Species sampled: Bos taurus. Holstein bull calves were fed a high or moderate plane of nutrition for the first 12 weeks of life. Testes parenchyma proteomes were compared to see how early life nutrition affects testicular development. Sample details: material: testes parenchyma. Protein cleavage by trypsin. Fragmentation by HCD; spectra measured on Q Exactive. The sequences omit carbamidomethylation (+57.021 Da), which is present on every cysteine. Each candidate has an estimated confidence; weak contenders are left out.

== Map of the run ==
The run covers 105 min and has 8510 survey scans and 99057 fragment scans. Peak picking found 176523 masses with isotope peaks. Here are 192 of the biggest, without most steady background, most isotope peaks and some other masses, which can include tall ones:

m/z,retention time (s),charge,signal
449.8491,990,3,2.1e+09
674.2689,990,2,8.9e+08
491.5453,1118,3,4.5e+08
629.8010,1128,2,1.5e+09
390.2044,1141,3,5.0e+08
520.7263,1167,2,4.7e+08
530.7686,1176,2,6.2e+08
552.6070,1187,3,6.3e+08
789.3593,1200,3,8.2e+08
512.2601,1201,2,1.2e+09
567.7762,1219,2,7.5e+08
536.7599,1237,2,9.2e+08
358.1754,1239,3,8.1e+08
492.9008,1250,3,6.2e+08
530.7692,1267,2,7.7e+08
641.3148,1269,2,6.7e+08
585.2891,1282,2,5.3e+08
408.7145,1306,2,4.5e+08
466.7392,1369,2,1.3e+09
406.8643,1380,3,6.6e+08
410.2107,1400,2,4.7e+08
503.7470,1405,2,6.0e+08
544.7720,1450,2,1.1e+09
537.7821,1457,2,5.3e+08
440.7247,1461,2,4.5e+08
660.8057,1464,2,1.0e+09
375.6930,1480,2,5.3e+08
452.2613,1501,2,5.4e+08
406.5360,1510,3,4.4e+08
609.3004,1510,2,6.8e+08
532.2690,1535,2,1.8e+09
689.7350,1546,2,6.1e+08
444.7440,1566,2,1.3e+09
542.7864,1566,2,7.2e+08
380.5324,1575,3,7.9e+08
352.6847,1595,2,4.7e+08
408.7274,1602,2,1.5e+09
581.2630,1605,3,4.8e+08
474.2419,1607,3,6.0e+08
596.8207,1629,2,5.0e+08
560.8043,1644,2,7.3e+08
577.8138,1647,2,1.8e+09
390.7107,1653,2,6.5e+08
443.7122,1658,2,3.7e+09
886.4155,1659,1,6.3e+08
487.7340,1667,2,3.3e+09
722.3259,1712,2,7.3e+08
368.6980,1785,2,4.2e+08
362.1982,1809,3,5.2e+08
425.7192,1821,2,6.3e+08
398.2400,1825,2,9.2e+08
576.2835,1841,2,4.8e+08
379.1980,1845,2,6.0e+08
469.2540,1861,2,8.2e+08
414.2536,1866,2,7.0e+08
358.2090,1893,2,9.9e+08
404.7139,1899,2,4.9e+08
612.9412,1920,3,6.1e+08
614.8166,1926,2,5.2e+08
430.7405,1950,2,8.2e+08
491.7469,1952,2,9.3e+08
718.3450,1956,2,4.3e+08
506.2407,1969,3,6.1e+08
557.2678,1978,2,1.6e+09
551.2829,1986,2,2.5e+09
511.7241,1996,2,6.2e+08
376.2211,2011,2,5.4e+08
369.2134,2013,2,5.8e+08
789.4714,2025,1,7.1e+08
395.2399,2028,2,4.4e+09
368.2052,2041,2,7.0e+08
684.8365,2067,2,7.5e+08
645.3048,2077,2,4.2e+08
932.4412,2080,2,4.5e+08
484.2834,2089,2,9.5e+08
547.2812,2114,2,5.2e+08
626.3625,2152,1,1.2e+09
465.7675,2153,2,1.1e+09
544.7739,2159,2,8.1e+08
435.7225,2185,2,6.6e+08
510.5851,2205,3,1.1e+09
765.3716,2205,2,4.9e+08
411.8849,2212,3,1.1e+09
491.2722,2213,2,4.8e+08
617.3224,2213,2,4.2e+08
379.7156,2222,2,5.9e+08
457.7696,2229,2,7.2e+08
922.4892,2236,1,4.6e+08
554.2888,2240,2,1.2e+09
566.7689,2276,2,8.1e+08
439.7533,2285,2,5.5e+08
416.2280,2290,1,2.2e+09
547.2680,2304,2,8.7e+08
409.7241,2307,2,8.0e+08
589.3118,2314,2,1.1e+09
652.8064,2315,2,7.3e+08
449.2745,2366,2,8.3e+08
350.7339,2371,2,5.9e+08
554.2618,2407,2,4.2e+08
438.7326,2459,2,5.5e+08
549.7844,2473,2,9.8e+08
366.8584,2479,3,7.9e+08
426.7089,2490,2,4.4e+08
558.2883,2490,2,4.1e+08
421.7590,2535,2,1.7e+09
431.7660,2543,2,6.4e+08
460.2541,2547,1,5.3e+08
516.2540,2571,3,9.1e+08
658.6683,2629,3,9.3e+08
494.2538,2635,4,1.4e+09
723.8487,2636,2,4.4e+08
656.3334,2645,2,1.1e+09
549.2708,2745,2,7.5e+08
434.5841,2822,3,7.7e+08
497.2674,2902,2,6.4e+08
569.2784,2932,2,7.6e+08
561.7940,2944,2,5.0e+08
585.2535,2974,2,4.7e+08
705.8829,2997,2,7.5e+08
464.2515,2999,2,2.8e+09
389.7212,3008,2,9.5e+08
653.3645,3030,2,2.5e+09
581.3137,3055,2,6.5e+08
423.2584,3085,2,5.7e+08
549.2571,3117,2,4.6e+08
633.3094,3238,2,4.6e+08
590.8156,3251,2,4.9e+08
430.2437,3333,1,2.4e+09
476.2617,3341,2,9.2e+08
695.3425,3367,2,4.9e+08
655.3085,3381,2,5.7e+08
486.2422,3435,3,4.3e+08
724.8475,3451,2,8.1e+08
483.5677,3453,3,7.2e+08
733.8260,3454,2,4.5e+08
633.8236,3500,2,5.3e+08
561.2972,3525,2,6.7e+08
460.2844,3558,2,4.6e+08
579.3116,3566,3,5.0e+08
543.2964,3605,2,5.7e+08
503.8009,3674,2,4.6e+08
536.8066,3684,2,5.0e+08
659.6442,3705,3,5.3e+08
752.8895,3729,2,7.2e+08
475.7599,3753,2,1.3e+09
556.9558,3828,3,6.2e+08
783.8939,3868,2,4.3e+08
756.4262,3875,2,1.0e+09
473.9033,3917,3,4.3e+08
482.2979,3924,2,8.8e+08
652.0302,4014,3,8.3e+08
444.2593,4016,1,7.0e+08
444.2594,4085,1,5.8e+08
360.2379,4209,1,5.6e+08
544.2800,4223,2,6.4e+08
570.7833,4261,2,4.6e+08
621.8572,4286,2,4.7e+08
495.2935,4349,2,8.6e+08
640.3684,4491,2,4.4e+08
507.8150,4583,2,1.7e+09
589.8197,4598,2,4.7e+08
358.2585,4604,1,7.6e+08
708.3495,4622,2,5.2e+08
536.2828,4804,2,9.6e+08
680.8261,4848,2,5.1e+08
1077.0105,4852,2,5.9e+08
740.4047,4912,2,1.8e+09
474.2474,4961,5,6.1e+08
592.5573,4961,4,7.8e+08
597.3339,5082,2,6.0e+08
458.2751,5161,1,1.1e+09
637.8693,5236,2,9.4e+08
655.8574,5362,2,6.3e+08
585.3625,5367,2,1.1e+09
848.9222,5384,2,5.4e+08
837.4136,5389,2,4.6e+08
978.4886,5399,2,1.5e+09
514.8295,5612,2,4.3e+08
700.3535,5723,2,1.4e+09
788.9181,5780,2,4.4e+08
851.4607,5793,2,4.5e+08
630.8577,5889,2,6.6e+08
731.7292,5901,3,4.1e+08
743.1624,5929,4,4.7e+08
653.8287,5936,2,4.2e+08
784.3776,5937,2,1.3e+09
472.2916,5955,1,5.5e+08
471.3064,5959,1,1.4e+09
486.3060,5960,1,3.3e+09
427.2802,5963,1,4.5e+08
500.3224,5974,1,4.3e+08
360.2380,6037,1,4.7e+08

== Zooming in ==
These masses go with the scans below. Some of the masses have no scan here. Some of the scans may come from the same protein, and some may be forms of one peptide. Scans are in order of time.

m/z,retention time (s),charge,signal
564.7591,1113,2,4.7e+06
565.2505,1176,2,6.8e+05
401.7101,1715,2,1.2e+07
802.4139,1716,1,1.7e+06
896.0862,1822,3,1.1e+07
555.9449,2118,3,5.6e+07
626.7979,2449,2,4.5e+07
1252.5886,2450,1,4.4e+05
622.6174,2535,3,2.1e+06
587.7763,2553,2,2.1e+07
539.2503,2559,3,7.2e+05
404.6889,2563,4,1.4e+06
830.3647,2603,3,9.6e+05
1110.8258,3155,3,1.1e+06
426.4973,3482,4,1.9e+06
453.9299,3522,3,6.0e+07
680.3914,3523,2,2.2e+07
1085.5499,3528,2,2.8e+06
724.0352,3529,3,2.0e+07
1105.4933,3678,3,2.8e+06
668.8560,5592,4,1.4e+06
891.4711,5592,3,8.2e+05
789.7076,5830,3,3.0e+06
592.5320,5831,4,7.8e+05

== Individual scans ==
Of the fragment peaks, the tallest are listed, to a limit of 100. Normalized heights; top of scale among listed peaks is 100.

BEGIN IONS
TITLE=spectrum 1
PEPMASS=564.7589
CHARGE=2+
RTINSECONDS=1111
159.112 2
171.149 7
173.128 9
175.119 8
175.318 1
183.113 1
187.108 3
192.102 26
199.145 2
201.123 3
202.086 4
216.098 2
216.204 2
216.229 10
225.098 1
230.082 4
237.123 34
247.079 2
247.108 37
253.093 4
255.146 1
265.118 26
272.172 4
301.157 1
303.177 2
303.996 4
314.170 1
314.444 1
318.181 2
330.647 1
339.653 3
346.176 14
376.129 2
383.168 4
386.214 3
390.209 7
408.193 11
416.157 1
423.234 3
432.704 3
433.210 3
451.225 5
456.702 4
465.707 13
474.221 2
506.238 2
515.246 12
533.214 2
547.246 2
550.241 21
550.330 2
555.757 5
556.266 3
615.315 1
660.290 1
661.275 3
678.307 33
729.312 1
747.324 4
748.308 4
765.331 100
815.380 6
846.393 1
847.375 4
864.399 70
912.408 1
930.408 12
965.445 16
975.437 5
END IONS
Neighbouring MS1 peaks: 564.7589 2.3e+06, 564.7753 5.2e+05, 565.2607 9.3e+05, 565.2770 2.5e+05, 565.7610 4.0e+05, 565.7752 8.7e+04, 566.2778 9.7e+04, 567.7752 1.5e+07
Top candidate: YTVSQCSQR - almost certain, 99%
Ion assignments: 159.112 -> int VS-CO, 173.128 -> int TV-CO, 175.119 -> y1, 183.113 -> int TV-H2O, 187.108 -> int VS, 201.123 -> int TV, 216.098 -> int SQ, 237.123 -> a2, 247.108 -> b2-H2O, 265.118 -> b2, 303.177 -> y2, 330.647 -> y5-H2O^2+, 339.653 -> y5^2+, 346.176 -> b3-H2O, 376.129 -> int SQC, 383.168 -> y6^2+, 390.209 -> y3, 432.704 -> y7^2+, 433.210 -> b4-H2O, 474.221 -> y8-H2O^2+, 533.214 -> y4-NH3, 550.241 -> y4, 555.757 -> p-H2O^2+, 660.290 -> y5-H2O, 661.275 -> y5-NH3, 747.324 -> y6-H2O, 748.308 -> y6-NH3, 765.331 -> y6, 846.393 -> y7-H2O, 847.375 -> y7-NH3, 864.399 -> y7, 965.445 -> y8

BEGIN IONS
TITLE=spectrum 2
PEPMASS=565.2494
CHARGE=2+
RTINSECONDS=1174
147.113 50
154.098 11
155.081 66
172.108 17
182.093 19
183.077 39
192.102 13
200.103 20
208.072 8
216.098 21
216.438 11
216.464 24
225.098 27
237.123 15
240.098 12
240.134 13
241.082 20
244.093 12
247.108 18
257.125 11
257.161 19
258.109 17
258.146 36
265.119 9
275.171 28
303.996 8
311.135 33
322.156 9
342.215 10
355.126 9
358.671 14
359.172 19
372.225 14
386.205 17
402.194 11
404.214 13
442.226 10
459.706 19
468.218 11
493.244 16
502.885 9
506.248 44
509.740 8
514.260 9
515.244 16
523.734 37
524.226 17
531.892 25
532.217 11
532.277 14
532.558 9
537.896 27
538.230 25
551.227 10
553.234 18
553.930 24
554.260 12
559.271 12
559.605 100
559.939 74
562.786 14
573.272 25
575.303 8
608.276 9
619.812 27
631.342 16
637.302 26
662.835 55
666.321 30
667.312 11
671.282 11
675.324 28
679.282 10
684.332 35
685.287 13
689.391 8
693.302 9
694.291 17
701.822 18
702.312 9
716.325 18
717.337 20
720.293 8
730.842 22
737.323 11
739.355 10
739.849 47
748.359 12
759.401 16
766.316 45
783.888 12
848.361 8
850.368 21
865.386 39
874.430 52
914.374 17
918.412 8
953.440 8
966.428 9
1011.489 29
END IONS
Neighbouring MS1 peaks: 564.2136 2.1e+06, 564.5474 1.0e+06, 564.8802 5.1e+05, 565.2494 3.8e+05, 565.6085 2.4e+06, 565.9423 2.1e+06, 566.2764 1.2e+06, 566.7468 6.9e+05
Relative to scan 1, this peptide measures about 0.98 Da heavier. The peaks in common include scan 1's b2. Moved by the same mass: that scan's y4 to 551.227, y6 to 766.316, y7 to 865.386, y8 to 966.428.
Top candidate: YTVSQCSQ[Deamidated]R - more likely than not, 75%
Ion assignments: 237.123 -> a2, 247.108 -> b2-H2O, 265.119 -> b2, 551.227 -> y4, 679.282 -> y5, 766.316 -> y6, 848.361 -> y7-NH3, 865.386 -> y7, 966.428 -> y8

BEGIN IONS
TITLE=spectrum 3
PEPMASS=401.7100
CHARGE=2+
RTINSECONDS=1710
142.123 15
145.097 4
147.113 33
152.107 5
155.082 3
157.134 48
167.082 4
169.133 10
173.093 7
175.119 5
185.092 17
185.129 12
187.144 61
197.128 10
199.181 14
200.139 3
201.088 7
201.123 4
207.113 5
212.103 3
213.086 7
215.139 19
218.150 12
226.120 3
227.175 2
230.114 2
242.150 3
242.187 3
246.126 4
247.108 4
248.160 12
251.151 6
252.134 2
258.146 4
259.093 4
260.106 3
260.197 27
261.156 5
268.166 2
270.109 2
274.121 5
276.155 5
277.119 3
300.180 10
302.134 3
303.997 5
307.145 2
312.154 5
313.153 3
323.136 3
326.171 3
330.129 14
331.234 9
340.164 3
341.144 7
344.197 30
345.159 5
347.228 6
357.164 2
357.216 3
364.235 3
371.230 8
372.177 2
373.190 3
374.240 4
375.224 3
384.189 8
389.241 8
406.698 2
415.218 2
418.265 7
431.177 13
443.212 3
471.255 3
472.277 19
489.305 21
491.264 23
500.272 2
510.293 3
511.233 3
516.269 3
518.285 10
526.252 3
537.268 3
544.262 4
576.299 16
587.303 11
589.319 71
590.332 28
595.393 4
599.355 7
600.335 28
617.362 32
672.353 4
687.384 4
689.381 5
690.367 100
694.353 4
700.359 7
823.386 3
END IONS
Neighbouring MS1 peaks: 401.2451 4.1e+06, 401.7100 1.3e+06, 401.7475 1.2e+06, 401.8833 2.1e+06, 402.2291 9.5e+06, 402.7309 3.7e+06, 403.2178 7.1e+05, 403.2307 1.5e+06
Top candidate: DPVCLAK - almost certain, 99%
Ion assignments: 147.113 -> y1, 185.092 -> a2, 200.139 -> y2-H2O, 201.123 -> y2-NH3, 213.086 -> b2, 218.150 -> y2, 312.154 -> b3, 331.234 -> y3, 344.197 -> y6^2+, 491.264 -> y4, 590.332 -> y5, 687.384 -> y6

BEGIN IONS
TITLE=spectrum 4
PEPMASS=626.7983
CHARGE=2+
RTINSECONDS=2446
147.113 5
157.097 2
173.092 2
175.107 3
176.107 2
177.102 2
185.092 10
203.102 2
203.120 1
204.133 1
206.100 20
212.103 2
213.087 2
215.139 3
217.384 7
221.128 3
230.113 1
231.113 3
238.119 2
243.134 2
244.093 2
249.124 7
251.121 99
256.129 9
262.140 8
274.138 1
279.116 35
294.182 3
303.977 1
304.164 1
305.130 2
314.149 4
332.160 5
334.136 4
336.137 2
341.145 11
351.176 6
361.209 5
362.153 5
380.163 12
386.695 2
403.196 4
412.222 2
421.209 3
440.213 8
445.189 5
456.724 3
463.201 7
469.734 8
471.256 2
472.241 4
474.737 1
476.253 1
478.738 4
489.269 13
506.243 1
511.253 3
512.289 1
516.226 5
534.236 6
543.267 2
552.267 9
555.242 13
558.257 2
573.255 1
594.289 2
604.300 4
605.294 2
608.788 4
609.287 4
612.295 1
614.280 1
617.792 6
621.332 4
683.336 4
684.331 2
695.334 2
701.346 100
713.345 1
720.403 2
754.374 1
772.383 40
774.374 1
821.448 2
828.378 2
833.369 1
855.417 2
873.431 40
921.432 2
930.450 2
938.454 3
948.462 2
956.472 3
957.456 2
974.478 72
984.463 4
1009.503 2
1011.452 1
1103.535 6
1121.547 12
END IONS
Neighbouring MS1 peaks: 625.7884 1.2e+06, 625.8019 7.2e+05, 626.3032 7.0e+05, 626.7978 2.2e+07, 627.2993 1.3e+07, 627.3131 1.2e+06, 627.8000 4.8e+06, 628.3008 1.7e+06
Top candidate: MFTTAPDQVDK - almost certain, 99%
Ion assignments: 147.113 -> y1, 173.092 -> int TA, 175.107 -> int TT-CO, 185.092 -> int PD-CO, 203.102 -> int TT, 213.087 -> int PD, 221.128 -> int FT-CO, 231.113 -> int FT-H2O, 244.093 -> int DQ, 249.124 -> int FT, 251.121 -> a2, 256.129 -> int TTA-H2O, 262.140 -> y2, 274.138 -> int TTA, 279.116 -> b2, 341.145 -> int PDQ, 351.176 -> y6^2+, 361.209 -> y3, 362.153 -> b3-H2O, 380.163 -> b3, 386.695 -> y7^2+, 421.209 -> int FTTA, 440.213 -> int PDQV, 463.201 -> b4-H2O, 471.256 -> y4-H2O, 472.241 -> y4-NH3, 478.738 -> y9-H2O^2+, 489.269 -> y4, 534.236 -> b5-H2O, 552.267 -> y10-H2O^2+, 555.242 -> int PDQVD, 617.792 -> p-H2O^2+, 683.336 -> y6-H2O, 701.346 -> y6, 754.374 -> y7-H2O, 772.383 -> y7, 855.417 -> y8-H2O, 873.431 -> y8, 956.472 -> y9-H2O, 957.456 -> y9-NH3, 974.478 -> y9, 1103.535 -> y10-H2O, 1121.547 -> y10

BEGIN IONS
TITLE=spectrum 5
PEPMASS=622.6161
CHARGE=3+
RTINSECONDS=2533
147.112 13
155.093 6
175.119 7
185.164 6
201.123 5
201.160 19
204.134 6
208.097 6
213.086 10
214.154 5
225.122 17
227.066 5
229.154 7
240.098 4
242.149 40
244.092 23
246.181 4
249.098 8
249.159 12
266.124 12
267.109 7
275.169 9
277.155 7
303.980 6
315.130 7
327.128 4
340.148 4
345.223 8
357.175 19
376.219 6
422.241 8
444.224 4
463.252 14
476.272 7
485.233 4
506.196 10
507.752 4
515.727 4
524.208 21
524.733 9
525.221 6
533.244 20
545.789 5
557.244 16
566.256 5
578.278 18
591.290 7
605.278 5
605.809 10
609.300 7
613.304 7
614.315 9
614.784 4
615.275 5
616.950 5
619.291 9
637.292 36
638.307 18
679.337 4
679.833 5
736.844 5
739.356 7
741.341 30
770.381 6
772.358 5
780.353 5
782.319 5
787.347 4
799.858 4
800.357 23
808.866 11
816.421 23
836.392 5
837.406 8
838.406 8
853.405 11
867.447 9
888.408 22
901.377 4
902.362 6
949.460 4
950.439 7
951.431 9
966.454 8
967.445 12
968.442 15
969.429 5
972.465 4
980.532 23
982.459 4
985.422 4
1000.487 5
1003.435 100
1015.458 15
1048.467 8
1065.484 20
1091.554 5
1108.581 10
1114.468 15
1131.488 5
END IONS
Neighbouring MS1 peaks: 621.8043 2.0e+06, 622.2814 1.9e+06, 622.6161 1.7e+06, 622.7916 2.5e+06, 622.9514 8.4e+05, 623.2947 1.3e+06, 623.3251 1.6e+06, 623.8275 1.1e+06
Top candidate: EHEGAIYPDNTTDFQK via the M+1 peak - almost certain, 99%
Ion assignments: 147.112 -> y1, 242.149 -> int GAI, 249.098 -> b2-H2O, 267.109 -> b2, 275.169 -> y2, 327.128 -> int PDN, 422.241 -> y3, 506.196 -> b5-H2O, 524.208 -> b5, 524.733 -> y9-NH3^2+, 533.244 -> y9^2+, 609.300 -> a6, 614.784 -> y10^2+, 619.291 -> b6-H2O, 637.292 -> b6, 638.307 -> y5, 739.356 -> y6, 772.358 -> a7, 799.858 -> y14^2+, 800.357 -> b7, 836.392 -> y7-NH3, 853.405 -> y7, 968.442 -> y8, 1048.467 -> y9-NH3, 1065.484 -> y9

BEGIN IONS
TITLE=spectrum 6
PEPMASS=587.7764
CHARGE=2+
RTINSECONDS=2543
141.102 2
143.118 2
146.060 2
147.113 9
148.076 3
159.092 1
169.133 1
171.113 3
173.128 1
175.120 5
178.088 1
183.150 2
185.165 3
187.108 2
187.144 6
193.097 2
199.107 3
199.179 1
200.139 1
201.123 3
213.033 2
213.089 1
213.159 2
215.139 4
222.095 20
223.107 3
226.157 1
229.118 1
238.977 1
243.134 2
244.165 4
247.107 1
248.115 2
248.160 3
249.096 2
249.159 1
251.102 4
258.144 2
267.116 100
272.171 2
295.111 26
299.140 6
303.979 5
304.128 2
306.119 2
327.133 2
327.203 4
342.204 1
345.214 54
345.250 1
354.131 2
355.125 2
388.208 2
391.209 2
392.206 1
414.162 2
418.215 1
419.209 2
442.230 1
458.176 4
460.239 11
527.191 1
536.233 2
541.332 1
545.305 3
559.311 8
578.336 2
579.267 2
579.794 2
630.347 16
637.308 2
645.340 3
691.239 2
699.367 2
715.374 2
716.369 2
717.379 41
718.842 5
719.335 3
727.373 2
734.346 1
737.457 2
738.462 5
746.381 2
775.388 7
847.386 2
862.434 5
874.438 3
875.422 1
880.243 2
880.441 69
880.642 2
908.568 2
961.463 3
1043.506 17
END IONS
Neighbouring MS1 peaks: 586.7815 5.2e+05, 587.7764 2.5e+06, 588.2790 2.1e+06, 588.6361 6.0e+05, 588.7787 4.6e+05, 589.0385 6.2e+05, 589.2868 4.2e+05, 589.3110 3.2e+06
Top candidate: MYYSAVDPTK - almost certain, 99%
Ion assignments: 143.118 -> int AV-CO, 147.113 -> y1, 171.113 -> int AV, 199.107 -> int PT, 213.089 -> int DP, 223.107 -> int YS-CO, 248.160 -> y2, 251.102 -> int YS, 258.144 -> int SAV, 267.116 -> a2, 295.111 -> b2, 299.140 -> int YY-CO, 327.133 -> int YY, 327.203 -> y3-H2O, 345.214 -> y3, 442.230 -> y4-H2O, 458.176 -> b3, 460.239 -> y4, 527.191 -> b4-H2O, 559.311 -> y5, 579.267 -> p-NH3^2+, 630.347 -> y6, 699.367 -> y7-H2O, 717.379 -> y7, 862.434 -> y8-H2O, 880.441 -> y8, 1043.506 -> y9

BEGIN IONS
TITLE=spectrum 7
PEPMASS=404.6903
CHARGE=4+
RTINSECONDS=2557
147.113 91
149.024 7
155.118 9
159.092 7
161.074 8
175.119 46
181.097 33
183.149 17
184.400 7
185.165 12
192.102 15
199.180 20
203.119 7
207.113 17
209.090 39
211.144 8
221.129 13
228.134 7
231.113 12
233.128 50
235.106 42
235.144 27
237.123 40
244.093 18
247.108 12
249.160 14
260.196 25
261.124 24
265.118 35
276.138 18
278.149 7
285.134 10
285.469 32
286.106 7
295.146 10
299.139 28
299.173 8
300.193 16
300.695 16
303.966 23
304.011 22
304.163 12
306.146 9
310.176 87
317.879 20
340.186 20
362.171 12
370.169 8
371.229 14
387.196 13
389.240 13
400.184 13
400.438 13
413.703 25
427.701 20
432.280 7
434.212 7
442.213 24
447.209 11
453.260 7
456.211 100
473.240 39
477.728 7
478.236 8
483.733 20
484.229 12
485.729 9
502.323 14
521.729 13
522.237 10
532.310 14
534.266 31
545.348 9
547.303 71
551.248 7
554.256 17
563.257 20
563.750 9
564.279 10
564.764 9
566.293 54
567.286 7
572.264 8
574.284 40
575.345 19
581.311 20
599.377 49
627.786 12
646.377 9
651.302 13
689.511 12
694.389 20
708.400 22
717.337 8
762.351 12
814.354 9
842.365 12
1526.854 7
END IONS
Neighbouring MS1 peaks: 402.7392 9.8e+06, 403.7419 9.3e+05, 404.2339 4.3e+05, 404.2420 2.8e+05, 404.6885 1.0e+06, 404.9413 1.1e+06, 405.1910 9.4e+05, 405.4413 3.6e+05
Top candidate: PYTFHAHGMTYYK - almost certain, 99%
Ion assignments: 147.113 -> y1, 233.128 -> a2, 237.123 -> y3^2+, 261.124 -> b2, 285.469 -> b7^3+, 310.176 -> y2, 362.171 -> b3, 400.184 -> p-H2O^4+, 400.438 -> p-NH3^4+, 427.701 -> b7^2+, 447.209 -> b8-H2O^2+, 456.211 -> b8^2+, 473.240 -> y3, 485.729 -> y8^2+, 521.729 -> b9^2+, 554.256 -> y9^2+, 563.257 -> b10-H2O^2+, 574.284 -> y4, 627.786 -> y10^2+, 717.337 -> b6, 762.351 -> y6

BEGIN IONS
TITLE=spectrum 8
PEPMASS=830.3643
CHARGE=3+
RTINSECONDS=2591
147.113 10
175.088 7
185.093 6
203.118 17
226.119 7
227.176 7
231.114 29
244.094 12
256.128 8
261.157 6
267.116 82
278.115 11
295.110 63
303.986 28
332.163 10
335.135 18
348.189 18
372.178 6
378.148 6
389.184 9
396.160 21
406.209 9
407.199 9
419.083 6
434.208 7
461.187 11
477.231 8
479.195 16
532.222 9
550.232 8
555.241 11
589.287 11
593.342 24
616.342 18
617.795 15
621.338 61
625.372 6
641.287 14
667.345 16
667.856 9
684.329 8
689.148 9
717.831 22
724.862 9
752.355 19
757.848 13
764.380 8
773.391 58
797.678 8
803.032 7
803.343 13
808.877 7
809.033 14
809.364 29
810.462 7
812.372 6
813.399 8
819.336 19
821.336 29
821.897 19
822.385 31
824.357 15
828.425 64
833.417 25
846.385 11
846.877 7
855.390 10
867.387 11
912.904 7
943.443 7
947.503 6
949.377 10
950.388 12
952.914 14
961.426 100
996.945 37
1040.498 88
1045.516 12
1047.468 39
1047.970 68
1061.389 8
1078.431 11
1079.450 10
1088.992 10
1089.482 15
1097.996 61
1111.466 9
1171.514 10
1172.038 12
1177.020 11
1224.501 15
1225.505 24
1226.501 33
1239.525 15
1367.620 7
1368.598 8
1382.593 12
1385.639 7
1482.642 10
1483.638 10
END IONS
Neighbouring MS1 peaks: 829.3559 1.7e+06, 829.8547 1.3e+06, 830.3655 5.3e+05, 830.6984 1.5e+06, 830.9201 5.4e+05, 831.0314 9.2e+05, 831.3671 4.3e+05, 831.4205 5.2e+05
Top candidate: M[Oxidation]FTTAPDQVDKENEDFQESNK - almost certain, 99%
Ion assignments: 147.113 -> y1, 231.114 -> b2-CH4SO, 261.157 -> y2, 267.116 -> a2, 295.110 -> b2, 332.163 -> b3-CH4SO, 348.189 -> y3, 378.148 -> b3-H2O, 396.160 -> b3, 477.231 -> y4, 479.195 -> b4-H2O, 550.232 -> b5-H2O, 555.241 -> int PDQVD, 752.355 -> y6, 803.343 -> b14-NH3^2+, 809.033 -> p-CH4SO^3+, 809.364 -> p-CH4SO^3+ isotope, 824.357 -> p-H2O^3+, 846.385 -> y14-H2O^2+, 846.877 -> y14-NH3^2+, 855.390 -> y14^2+, 867.387 -> y7, 912.904 -> y15^2+, 952.914 -> y16-NH3^2+, 961.426 -> y16^2+, 996.945 -> y17^2+, 1047.468 -> y18^2+, 1047.970 -> y18^2+ isotope, 1088.992 -> y19-H2O^2+, 1089.482 -> y19-NH3^2+, 1097.996 -> y19^2+, 1171.514 -> y20^2+, 1239.525 -> y10, 1367.620 -> y11, 1482.642 -> y12, 1483.638 -> y12 isotope

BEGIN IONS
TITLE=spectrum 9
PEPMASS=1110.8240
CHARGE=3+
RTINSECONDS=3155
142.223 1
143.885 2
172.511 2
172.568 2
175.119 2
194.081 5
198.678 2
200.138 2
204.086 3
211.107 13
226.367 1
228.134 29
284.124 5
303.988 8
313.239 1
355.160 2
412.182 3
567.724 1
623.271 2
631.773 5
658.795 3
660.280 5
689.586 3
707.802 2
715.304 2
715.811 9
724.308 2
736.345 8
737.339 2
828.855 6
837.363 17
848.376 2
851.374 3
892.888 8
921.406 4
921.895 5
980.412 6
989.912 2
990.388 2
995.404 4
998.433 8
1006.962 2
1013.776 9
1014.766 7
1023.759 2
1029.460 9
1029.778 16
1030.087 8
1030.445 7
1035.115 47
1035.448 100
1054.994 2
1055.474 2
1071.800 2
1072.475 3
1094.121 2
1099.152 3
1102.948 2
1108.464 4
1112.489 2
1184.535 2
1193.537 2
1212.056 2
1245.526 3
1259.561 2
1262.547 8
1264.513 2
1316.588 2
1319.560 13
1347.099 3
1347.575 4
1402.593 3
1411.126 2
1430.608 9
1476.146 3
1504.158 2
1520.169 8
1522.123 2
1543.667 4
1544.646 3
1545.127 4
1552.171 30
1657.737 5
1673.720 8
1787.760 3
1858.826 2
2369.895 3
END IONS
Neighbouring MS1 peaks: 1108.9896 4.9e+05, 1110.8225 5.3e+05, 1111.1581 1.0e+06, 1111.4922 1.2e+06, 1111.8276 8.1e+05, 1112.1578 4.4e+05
Top candidate: VQPGEQCM[Oxidation]YILHANPEQGPGQEDSNCVTR - almost certain, 99%
Ion assignments: 175.119 -> y1, 200.138 -> a2, 211.107 -> b2-NH3, 228.134 -> b2, 284.124 -> int PGE, 355.160 -> int PEQ, 412.182 -> int QPGE, 623.271 -> y11-NH3^2+, 631.773 -> y11^2+, 660.280 -> y12^2+, 715.304 -> y13-H2O^2+, 715.811 -> y13-NH3^2+, 724.308 -> y13^2+, 736.345 -> y6, 828.855 -> y15-NH3^2+, 837.363 -> y15^2+, 851.374 -> y7, 921.406 -> y17-NH3^2+, 980.412 -> y8, 989.912 -> y18-NH3^2+, 998.433 -> y18^2+, 1035.115 -> y27^3+, 1035.448 -> y27^3+ isotope, 1054.994 -> y19^2+, 1108.464 -> y9, 1184.535 -> y21-NH3^2+, 1245.526 -> y11-NH3, 1262.547 -> y11, 1319.560 -> y12, 1430.608 -> y13-NH3, 1520.169 -> y27-CH4SO^2+, 1543.667 -> y27-NH3^2+, 1552.171 -> y27^2+, 1657.737 -> b14, 1673.720 -> y15, 1787.760 -> y16, 1858.826 -> y17

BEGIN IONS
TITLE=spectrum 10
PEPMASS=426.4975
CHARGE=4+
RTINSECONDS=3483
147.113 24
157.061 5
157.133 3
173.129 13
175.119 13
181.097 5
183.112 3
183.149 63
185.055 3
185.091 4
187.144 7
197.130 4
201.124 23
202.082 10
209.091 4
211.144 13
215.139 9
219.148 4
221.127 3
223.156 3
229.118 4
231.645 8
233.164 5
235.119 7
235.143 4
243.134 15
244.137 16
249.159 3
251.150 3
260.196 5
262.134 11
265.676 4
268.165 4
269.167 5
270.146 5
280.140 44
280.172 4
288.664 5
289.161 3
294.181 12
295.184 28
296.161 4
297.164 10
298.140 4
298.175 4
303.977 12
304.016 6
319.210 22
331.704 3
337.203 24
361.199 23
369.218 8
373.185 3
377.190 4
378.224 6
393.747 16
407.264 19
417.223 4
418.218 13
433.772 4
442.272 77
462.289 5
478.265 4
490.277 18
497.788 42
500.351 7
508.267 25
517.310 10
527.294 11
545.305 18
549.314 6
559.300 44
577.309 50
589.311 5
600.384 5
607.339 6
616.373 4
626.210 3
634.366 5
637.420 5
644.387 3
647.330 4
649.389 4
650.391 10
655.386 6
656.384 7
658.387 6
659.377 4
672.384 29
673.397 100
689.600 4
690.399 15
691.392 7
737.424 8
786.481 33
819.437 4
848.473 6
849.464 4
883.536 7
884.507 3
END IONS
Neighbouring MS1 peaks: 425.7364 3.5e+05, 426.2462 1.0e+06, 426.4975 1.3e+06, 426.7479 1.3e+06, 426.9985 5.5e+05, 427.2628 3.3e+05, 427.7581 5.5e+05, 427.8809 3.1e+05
Top candidate: AAHPLSIEPIGVRVDK via the M+1 peak - almost certain, 99%
Ion assignments: 147.113 -> y1, 173.129 -> int LS-CO, 183.112 -> int LS-H2O, 183.149 -> int PL-CO, 201.124 -> int LS, 211.144 -> int PL, 215.139 -> int IE-CO, 235.119 -> int HP, 243.134 -> int IE, 262.134 -> b3-H2O, 268.165 -> int PIG, 280.140 -> b3, 289.161 -> b6^2+, 295.184 -> y8^3+, 298.175 -> int PLS, 337.203 -> y6^2+, 377.190 -> b4, 393.747 -> y7^2+, 442.272 -> y8^2+, 490.277 -> b5, 497.788 -> y9-H2O^2+, 517.310 -> y4, 549.314 -> a6, 559.300 -> b6-H2O, 577.309 -> b6, 616.373 -> y5, 655.386 -> y6-H2O, 656.384 -> y6-H2O isotope, 672.384 -> b7-H2O, 673.397 -> y6, 690.399 -> b7, 786.481 -> y7, 819.437 -> b8, 883.536 -> y8

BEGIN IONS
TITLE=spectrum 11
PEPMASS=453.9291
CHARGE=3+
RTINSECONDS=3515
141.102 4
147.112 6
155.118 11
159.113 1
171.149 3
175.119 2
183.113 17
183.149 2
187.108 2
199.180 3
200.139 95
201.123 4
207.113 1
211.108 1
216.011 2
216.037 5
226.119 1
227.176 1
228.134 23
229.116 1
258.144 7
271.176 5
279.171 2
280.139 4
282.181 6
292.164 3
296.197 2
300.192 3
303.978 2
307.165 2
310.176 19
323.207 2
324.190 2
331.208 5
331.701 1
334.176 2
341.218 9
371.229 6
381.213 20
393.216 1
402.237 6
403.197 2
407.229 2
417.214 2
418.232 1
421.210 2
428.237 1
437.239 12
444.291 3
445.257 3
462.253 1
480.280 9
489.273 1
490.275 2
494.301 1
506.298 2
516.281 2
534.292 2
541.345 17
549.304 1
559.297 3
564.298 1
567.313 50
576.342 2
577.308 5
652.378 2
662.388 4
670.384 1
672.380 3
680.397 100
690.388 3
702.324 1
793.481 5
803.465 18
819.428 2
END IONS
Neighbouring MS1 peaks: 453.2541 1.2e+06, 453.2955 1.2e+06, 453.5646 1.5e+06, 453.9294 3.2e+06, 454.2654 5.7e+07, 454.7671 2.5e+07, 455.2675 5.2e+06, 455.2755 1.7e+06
Top candidate: AAHPLSIEPIGVR - highly likely, 90%
Ion assignments: 175.119 -> y1, 271.176 -> y5^2+, 280.139 -> b3, 331.208 -> y3, 444.291 -> y4, 490.275 -> b5, 541.345 -> y5, 559.297 -> b6-H2O, 577.308 -> b6, 652.378 -> y6-H2O, 670.384 -> y6, 672.380 -> b7-H2O, 690.388 -> b7, 819.428 -> b8

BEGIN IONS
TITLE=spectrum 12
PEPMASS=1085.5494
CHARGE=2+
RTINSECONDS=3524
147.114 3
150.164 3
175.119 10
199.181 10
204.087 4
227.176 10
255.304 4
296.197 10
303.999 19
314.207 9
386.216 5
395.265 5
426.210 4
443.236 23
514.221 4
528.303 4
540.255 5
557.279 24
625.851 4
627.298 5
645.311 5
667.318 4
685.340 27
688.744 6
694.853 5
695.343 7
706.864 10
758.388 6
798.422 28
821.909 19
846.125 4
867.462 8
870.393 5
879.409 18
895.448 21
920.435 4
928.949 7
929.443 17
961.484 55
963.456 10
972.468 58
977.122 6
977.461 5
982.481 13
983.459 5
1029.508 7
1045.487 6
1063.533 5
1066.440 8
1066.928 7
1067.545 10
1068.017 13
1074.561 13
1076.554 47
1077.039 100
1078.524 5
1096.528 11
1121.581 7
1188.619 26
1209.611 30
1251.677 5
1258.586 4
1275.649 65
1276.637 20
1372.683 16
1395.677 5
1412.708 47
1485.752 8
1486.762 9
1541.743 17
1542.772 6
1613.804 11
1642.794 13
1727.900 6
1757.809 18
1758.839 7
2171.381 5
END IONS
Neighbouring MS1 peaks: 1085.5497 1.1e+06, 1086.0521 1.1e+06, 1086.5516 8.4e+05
Top candidate: LISVDTEHSNIYLQNGPNR - almost certain, 99%
Ion assignments: 175.119 -> y1, 199.181 -> a2, 227.176 -> b2, 296.197 -> b3-H2O, 314.207 -> b3, 386.216 -> y3, 395.265 -> b4-H2O, 426.210 -> y4-NH3, 443.236 -> y4, 528.303 -> b5, 540.255 -> y5-NH3, 557.279 -> y5, 685.340 -> y6, 706.864 -> y12^2+, 758.388 -> b7, 798.422 -> y7, 821.909 -> y14^2+, 867.462 -> a8, 870.393 -> y15-H2O^2+, 879.409 -> y15^2+, 895.448 -> b8, 920.435 -> y16-NH3^2+, 928.949 -> y16^2+, 961.484 -> y8, 963.456 -> y17-H2O^2+, 972.468 -> y17^2+, 982.481 -> b9, 1074.561 -> y9, 1076.554 -> p-H2O^2+, 1077.039 -> p-NH3^2+, 1078.524 -> b10-H2O, 1096.528 -> b10, 1188.619 -> y10, 1209.611 -> b11, 1275.649 -> y11, 1372.683 -> b12, 1395.677 -> y12-NH3, 1412.708 -> y12, 1485.752 -> b13, 1486.762 -> b13 isotope, 1541.743 -> y13, 1613.804 -> b14, 1642.794 -> y14, 1757.809 -> y15

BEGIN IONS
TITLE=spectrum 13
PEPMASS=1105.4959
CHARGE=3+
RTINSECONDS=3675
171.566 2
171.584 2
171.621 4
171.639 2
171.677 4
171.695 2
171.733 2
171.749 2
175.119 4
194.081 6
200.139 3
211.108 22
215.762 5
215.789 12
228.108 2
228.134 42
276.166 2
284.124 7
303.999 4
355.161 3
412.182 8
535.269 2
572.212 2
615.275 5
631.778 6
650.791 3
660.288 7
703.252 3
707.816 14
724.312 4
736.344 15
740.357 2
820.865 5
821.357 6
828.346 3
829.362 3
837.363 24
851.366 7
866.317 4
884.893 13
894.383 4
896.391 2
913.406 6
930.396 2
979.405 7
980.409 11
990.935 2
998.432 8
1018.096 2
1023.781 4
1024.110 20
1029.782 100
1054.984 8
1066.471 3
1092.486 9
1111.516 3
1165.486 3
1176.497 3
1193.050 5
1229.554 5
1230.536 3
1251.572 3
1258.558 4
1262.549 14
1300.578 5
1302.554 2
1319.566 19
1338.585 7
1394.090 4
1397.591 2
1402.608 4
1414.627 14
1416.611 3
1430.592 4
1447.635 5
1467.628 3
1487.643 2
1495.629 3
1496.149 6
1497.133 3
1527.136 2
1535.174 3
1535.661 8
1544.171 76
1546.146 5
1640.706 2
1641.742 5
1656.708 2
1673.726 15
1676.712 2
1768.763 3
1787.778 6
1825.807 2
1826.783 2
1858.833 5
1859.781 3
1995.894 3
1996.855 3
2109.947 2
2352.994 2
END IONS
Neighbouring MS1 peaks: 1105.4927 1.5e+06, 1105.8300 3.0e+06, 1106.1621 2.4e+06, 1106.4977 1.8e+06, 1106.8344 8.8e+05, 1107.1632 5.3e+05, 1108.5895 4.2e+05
Against scan 9, this peptide measures about 15.98 Da lighter. The peaks in common include that scan's y12^2+, y13^2+, y15, y15^2+, y16, y17, y18^2+ and y19^2+. Moved by the same mass, divided by the ion's charge: scan 9's b14 to 1641.742, y27^2+ to 1544.171, y27^3+ to 1029.782.
Top candidate: VQPGEQCMYILHANPEQGPGQEDSNCVTR - almost certain, 99%
Ion assignments: 175.119 -> y1, 200.139 -> a2, 211.108 -> b2-NH3, 228.134 -> b2, 276.166 -> y2, 284.124 -> int PGE, 355.161 -> int PEQ, 412.182 -> int QPGE, 535.269 -> y4, 572.212 -> int PGEQC, 631.778 -> y11^2+, 660.288 -> y12^2+, 703.252 -> int PGEQCM, 724.312 -> y13^2+, 736.344 -> y6, 828.346 -> y15-H2O^2+, 837.363 -> y15^2+, 851.366 -> y7, 894.383 -> y16^2+, 930.396 -> b8, 980.409 -> y8, 998.432 -> y18^2+, 1029.782 -> y27^3+, 1054.984 -> y19^2+, 1066.471 -> b19-H2O^2+, 1111.516 -> y20^2+, 1165.486 -> y10, 1193.050 -> y21^2+, 1258.558 -> y22^2+, 1262.549 -> y11, 1302.554 -> y12-NH3, 1319.566 -> y12, 1338.585 -> y23^2+, 1394.090 -> y24-NH3^2+, 1402.608 -> y24^2+, 1430.592 -> y13-NH3, 1447.635 -> y13, 1495.629 -> y26^2+, 1535.174 -> y27-H2O^2+, 1535.661 -> y27-NH3^2+, 1544.171 -> y27^2+, 1641.742 -> b14, 1656.708 -> y15-NH3, 1673.726 -> y15, 1787.778 -> y16, 1858.833 -> y17, 1995.894 -> b17

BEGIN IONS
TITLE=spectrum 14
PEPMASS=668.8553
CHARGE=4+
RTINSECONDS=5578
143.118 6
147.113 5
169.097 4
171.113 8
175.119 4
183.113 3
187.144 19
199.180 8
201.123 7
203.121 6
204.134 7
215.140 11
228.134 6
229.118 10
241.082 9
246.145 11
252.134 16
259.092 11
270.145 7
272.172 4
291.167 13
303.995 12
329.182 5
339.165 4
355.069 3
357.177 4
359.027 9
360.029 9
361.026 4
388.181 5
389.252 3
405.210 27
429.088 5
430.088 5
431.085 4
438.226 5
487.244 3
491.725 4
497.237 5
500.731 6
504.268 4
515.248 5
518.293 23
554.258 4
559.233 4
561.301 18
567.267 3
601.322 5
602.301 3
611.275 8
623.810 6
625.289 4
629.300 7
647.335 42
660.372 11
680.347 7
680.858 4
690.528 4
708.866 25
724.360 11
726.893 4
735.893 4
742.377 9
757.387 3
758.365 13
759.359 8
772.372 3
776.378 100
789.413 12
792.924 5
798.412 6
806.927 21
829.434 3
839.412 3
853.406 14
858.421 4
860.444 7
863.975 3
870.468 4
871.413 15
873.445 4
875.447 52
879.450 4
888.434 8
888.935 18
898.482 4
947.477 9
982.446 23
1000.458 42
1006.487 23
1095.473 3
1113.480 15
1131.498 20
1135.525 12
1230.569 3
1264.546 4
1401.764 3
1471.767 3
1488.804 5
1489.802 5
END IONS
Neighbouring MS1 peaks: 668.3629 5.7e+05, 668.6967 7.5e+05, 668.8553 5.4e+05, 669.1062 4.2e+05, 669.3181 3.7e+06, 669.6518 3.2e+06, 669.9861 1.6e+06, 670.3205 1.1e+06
Top candidate: QRGPEEEHLGILGPVISAEVGDTIR - highly likely, 90%
Ion assignments: 175.119 -> y1, 389.252 -> y3, 487.244 -> y4-NH3, 504.268 -> y4, 561.301 -> y5, 567.267 -> b10^2+, 623.810 -> b11^2+, 660.372 -> y6, 680.347 -> b12^2+, 708.866 -> b13^2+, 757.387 -> b14^2+, 772.372 -> y7-NH3, 789.413 -> y7, 798.412 -> b15-NH3^2+, 806.927 -> b15^2+, 860.444 -> y8, 898.482 -> b17-NH3^2+, 947.477 -> y9
Likely interfering peptide: VAGTGEGGLEEMVEELNSGK (3+, m/z 669.32): 147.113 -> y1, 171.113 -> b2, 204.134 -> y2, 228.134 -> b3, 291.167 -> y3, 329.182 -> b4, 405.210 -> y4, 515.248 -> b6, 518.293 -> y5, 647.335 -> y6, 742.377 -> b9, 776.378 -> y7, 871.413 -> b10, 875.447 -> y8, 1000.458 -> b11, 1006.487 -> y9, 1131.498 -> b12, 1135.525 -> y10, 1230.569 -> b13

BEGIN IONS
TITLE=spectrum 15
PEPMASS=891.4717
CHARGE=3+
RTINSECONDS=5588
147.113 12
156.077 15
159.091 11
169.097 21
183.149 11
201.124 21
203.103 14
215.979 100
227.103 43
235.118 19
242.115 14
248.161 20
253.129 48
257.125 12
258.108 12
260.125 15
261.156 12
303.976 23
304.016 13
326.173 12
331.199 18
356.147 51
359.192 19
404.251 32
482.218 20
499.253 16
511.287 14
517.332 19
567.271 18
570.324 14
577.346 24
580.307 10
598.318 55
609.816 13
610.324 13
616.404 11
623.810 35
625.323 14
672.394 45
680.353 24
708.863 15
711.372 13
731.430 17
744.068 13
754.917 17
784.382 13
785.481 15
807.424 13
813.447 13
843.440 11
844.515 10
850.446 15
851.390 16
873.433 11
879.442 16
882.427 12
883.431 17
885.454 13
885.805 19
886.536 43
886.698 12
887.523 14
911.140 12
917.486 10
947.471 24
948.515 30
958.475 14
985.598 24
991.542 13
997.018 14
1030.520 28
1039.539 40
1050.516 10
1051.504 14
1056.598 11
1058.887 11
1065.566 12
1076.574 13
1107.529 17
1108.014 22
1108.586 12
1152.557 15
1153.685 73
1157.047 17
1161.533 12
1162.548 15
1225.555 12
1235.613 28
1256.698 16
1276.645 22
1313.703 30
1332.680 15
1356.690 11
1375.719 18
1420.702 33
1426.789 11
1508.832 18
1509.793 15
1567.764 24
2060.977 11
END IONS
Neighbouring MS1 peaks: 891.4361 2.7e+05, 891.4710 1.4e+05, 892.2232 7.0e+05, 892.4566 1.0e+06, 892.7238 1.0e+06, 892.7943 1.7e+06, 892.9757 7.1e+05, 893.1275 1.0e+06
The same neutral mass as scan 14, at another charge and at about the same time. Shared peaks include that scan's b10^2+, b11^2+, b12^2+, b13^2+ and y9.
Top candidate: QRGPEEEHLGILGPVISAEVGDTIR - highly likely, 90%
Ion assignments: 482.218 -> b8^2+, 567.271 -> b10^2+, 623.810 -> b11^2+, 680.353 -> b12^2+, 708.863 -> b13^2+, 885.805 -> p-NH3^3+, 947.471 -> y9, 1108.586 -> y21-H2O^2+, 1313.703 -> y13, 1426.789 -> y14

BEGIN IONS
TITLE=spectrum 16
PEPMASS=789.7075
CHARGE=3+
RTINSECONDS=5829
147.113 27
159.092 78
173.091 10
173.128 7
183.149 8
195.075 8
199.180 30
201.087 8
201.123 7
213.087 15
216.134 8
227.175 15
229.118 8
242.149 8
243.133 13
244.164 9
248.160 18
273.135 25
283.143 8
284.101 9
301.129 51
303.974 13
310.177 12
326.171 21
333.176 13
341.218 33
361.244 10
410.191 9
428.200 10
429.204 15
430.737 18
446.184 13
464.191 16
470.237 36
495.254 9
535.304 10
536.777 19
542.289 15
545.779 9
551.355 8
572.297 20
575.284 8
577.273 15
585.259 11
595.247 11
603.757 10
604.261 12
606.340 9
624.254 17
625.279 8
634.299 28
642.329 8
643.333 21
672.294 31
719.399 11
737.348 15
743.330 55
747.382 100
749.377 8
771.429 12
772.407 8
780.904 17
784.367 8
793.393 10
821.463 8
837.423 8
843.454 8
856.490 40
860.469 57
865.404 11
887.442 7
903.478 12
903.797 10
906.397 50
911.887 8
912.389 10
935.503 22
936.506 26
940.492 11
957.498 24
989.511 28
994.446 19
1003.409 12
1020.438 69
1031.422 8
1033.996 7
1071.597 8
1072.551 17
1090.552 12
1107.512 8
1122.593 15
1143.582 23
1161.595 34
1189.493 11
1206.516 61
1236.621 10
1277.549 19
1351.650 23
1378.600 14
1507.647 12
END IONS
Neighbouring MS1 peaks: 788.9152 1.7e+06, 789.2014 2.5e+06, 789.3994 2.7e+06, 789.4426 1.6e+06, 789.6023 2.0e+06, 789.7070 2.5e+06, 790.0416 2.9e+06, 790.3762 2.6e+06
Top candidate: HYYIGIIETAWNYASDHGEK - almost certain, 99%
Ion assignments: 147.113 -> y1, 159.092 -> W immonium, 173.091 -> int TA, 199.180 -> int II-CO, 227.175 -> int II, 243.133 -> int IE, 273.135 -> a2, 301.129 -> b2, 333.176 -> y3, 430.737 -> b7^2+, 446.184 -> b3-H2O, 464.191 -> b3, 470.237 -> y4, 495.254 -> b8^2+, 536.777 -> b9-H2O^2+, 545.779 -> b9^2+, 572.297 -> b10-H2O^2+, 577.273 -> b4, 585.259 -> y5, 595.247 -> y10-NH3^2+, 603.757 -> y10^2+, 604.261 -> y10^2+ isotope, 634.299 -> b5, 672.294 -> y6, 743.330 -> y7, 747.382 -> b6, 860.469 -> b7, 906.397 -> y8, 989.511 -> b8, 1003.409 -> y9-NH3, 1020.438 -> y9, 1033.996 -> y18^2+, 1072.551 -> b9-H2O, 1090.552 -> b9, 1143.582 -> b10-H2O, 1161.595 -> b10, 1189.493 -> y10-NH3, 1206.516 -> y10, 1277.549 -> y11, 1378.600 -> y12, 1507.647 -> y13
Likely interfering peptide: LHDEEIQELQAQIQEQHVQIDMDVSKPDLTAALR (5+, m/z 789.00): 737.348 -> b6, 856.490 -> y8, 865.404 -> b7, 994.446 -> b8

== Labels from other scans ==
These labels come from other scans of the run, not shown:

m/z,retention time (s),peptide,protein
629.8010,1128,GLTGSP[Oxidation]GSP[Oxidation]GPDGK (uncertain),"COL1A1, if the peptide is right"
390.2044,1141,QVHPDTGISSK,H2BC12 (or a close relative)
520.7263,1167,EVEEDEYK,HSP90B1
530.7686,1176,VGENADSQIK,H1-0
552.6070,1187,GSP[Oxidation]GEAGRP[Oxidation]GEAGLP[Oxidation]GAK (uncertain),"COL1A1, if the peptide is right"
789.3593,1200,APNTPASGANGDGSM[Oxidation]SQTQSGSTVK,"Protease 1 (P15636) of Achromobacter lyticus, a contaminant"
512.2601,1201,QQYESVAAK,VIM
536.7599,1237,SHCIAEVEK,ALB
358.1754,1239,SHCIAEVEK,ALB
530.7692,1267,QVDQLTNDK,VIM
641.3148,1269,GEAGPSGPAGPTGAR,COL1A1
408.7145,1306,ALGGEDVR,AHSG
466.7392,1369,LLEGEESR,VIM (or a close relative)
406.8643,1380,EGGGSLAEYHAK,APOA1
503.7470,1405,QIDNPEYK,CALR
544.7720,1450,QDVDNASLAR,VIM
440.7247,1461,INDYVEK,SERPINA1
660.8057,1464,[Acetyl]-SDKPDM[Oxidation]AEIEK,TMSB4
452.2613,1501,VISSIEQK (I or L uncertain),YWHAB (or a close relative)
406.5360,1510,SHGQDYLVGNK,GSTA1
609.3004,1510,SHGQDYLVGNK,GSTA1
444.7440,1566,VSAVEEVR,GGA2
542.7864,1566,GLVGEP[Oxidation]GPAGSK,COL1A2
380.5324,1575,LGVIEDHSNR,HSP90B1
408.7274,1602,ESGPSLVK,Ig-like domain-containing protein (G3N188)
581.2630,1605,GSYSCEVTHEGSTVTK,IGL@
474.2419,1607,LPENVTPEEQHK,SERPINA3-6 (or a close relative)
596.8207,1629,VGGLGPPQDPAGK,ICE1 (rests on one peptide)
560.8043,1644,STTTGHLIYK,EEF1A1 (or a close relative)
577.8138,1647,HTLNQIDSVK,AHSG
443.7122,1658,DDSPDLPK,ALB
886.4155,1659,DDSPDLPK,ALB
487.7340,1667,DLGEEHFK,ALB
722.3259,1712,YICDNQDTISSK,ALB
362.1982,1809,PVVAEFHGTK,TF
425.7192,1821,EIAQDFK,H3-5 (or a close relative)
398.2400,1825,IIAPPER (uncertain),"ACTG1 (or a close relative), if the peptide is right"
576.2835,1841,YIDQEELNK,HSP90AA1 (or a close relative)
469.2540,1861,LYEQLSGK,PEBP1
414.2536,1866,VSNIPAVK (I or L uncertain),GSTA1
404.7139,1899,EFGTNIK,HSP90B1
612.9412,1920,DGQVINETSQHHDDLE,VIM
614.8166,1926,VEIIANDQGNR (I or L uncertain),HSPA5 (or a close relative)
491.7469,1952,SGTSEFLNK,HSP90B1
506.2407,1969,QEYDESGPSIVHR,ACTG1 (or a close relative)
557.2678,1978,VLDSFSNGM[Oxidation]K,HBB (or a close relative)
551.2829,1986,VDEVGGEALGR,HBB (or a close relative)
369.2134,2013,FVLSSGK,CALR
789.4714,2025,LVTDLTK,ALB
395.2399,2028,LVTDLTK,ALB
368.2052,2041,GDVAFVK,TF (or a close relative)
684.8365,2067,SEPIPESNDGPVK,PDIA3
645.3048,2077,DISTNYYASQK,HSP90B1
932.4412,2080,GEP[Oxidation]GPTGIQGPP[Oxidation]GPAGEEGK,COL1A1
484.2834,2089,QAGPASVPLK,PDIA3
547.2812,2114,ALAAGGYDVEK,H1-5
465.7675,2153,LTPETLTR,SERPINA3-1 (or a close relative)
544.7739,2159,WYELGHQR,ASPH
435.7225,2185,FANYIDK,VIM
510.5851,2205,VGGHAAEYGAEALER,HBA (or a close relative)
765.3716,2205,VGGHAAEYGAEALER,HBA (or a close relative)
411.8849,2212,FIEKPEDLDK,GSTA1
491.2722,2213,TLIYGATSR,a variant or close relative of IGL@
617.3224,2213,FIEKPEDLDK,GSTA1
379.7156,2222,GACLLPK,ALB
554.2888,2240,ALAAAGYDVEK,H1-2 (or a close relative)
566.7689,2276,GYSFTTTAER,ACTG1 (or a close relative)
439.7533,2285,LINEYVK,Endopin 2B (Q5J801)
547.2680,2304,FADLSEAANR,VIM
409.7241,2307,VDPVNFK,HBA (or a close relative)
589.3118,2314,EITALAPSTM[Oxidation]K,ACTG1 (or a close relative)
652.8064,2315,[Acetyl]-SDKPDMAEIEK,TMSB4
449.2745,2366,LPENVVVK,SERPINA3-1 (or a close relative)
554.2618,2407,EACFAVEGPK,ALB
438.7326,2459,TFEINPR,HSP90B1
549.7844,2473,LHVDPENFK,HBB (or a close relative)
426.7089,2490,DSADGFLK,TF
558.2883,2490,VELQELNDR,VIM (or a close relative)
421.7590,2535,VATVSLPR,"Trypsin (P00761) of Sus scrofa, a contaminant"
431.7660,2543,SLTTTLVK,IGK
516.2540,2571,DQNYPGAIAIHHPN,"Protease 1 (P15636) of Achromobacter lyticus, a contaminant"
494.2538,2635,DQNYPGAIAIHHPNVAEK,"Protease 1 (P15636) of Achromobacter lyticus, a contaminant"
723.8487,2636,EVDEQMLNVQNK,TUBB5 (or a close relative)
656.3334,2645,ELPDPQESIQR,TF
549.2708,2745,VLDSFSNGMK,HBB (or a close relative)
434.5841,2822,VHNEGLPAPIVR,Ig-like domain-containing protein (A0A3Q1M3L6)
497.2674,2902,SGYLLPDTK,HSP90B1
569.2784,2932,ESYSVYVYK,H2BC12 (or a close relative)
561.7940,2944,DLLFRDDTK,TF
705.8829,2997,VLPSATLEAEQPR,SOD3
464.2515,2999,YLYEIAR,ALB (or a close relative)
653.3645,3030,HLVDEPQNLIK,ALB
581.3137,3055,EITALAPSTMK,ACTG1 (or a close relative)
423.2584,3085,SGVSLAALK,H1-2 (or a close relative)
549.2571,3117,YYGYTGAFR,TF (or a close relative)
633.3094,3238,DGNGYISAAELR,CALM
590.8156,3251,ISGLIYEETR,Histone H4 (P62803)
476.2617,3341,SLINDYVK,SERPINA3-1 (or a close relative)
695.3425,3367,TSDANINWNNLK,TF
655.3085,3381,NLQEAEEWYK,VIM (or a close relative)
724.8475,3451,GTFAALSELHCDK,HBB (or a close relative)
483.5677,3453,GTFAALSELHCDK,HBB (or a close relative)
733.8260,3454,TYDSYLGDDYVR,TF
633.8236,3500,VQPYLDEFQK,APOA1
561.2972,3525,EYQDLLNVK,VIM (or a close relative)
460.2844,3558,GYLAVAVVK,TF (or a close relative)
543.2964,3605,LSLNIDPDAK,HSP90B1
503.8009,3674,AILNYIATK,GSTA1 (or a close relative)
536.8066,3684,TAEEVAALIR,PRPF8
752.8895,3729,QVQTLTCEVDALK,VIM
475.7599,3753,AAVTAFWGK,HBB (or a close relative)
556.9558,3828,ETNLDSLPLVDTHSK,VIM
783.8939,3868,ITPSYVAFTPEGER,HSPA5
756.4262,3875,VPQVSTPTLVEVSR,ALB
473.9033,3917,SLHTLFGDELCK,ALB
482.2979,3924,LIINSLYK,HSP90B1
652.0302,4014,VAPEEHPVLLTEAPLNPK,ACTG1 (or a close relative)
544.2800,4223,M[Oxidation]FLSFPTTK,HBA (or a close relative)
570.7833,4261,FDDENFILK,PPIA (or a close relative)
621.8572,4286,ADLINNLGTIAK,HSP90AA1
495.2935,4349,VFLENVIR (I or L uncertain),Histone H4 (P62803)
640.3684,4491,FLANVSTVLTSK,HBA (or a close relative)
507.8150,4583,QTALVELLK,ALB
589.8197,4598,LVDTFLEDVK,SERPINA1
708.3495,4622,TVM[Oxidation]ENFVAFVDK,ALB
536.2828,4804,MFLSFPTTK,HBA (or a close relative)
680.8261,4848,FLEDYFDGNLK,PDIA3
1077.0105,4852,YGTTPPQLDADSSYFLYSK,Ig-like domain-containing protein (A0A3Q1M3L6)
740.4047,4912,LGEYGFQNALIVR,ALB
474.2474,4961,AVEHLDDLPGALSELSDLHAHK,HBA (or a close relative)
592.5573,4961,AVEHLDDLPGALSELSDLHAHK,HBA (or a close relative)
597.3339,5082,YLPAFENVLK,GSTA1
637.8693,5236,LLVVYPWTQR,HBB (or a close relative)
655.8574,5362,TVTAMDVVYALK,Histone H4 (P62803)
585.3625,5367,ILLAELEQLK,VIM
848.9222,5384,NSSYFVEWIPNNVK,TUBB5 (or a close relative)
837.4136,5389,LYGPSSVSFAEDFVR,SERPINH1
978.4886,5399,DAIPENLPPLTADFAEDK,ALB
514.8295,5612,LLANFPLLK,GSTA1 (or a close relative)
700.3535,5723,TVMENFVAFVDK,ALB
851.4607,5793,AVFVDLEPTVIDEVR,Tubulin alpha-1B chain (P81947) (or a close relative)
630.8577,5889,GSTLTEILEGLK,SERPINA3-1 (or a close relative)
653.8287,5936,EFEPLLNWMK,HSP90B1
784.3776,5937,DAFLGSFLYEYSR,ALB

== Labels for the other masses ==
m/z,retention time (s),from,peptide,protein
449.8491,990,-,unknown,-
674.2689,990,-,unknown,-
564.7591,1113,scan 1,YTVSQCSQR,ferroxidase (A0A3Q1NJB1)
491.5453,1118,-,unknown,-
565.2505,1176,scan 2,YTVSQCSQ[Deamidated]R (uncertain),"ferroxidase (A0A3Q1NJB1), if the peptide is right"
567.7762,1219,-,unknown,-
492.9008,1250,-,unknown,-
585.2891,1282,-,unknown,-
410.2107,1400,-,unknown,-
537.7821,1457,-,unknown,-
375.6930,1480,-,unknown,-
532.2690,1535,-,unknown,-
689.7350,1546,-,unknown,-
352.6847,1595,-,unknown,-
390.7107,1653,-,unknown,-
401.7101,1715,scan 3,DPVCLAK,ferroxidase (A0A3Q1NJB1)
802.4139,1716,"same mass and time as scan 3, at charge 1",DPVCLAK,ferroxidase (A0A3Q1NJB1)
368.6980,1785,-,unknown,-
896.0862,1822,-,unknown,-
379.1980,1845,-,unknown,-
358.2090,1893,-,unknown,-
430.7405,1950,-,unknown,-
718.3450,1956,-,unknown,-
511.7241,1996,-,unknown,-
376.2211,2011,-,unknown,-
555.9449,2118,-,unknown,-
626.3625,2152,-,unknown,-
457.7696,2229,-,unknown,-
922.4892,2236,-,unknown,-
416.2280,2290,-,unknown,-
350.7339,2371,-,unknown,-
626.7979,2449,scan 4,MFTTAPDQVDK,ferroxidase (A0A3Q1NJB1)
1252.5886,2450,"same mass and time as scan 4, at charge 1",MFTTAPDQVDK,ferroxidase (A0A3Q1NJB1)
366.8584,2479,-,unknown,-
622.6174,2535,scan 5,EHEGAIYPDNTTDFQK via the M+1 peak,ferroxidase (A0A3Q1NJB1)
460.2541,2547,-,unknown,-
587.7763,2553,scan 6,MYYSAVDPTK,ferroxidase (A0A3Q1NJB1)
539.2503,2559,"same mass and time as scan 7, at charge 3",PYTFHAHGMTYYK,ferroxidase (A0A3Q1NJB1)
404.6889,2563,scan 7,PYTFHAHGMTYYK,ferroxidase (A0A3Q1NJB1)
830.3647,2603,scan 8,M[Oxidation]FTTAPDQVDKENEDFQESNK,ferroxidase (A0A3Q1NJB1)
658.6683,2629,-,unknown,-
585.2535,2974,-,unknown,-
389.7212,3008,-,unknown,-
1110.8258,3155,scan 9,VQPGEQCM[Oxidation]YILHANPEQGPGQEDSNCVTR,ferroxidase (A0A3Q1NJB1)
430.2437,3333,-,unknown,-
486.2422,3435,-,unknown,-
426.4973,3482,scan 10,AAHPLSIEPIGVRVDK via the M+1 peak,ferroxidase (A0A3Q1NJB1)
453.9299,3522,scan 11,AAHPLSIEPIGVR,ferroxidase (A0A3Q1NJB1)
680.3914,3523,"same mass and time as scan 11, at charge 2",AAHPLSIEPIGVR,ferroxidase (A0A3Q1NJB1)
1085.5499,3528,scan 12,LISVDTEHSNIYLQNGPNR,ferroxidase (A0A3Q1NJB1)
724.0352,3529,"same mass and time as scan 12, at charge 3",LISVDTEHSNIYLQNGPNR,ferroxidase (A0A3Q1NJB1)
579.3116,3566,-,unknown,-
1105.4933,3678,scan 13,VQPGEQCMYILHANPEQGPGQEDSNCVTR,ferroxidase (A0A3Q1NJB1)
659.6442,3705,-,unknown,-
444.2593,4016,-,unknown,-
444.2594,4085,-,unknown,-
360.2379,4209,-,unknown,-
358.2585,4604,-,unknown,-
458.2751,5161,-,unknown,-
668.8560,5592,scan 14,QRGPEEEHLGILGPVISAEVGDTIR,ferroxidase (A0A3Q1NJB1)
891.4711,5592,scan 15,QRGPEEEHLGILGPVISAEVGDTIR,ferroxidase (A0A3Q1NJB1)
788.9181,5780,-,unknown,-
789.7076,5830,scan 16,HYYIGIIETAWNYASDHGEK,ferroxidase (A0A3Q1NJB1)
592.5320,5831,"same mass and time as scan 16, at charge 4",HYYIGIIETAWNYASDHGEK,ferroxidase (A0A3Q1NJB1)
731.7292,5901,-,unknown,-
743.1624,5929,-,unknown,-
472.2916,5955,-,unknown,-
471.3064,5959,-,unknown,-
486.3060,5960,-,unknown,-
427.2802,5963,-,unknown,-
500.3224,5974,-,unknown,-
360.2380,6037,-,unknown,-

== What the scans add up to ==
- Scans 1, 3, 4, 5, 6, 7, 8, 9, 10, 11, 12, 13, 14, 15 and 16: 13 peptides of ferroxidase (CP, A0A3Q1NJB1). These scans cover residues 23-42, 44-62, 116-144, 149-177, 437-461, 468-483, 526-542, 594-614 and 708-716 of its 1060 residues. Scan 2 may belong here too.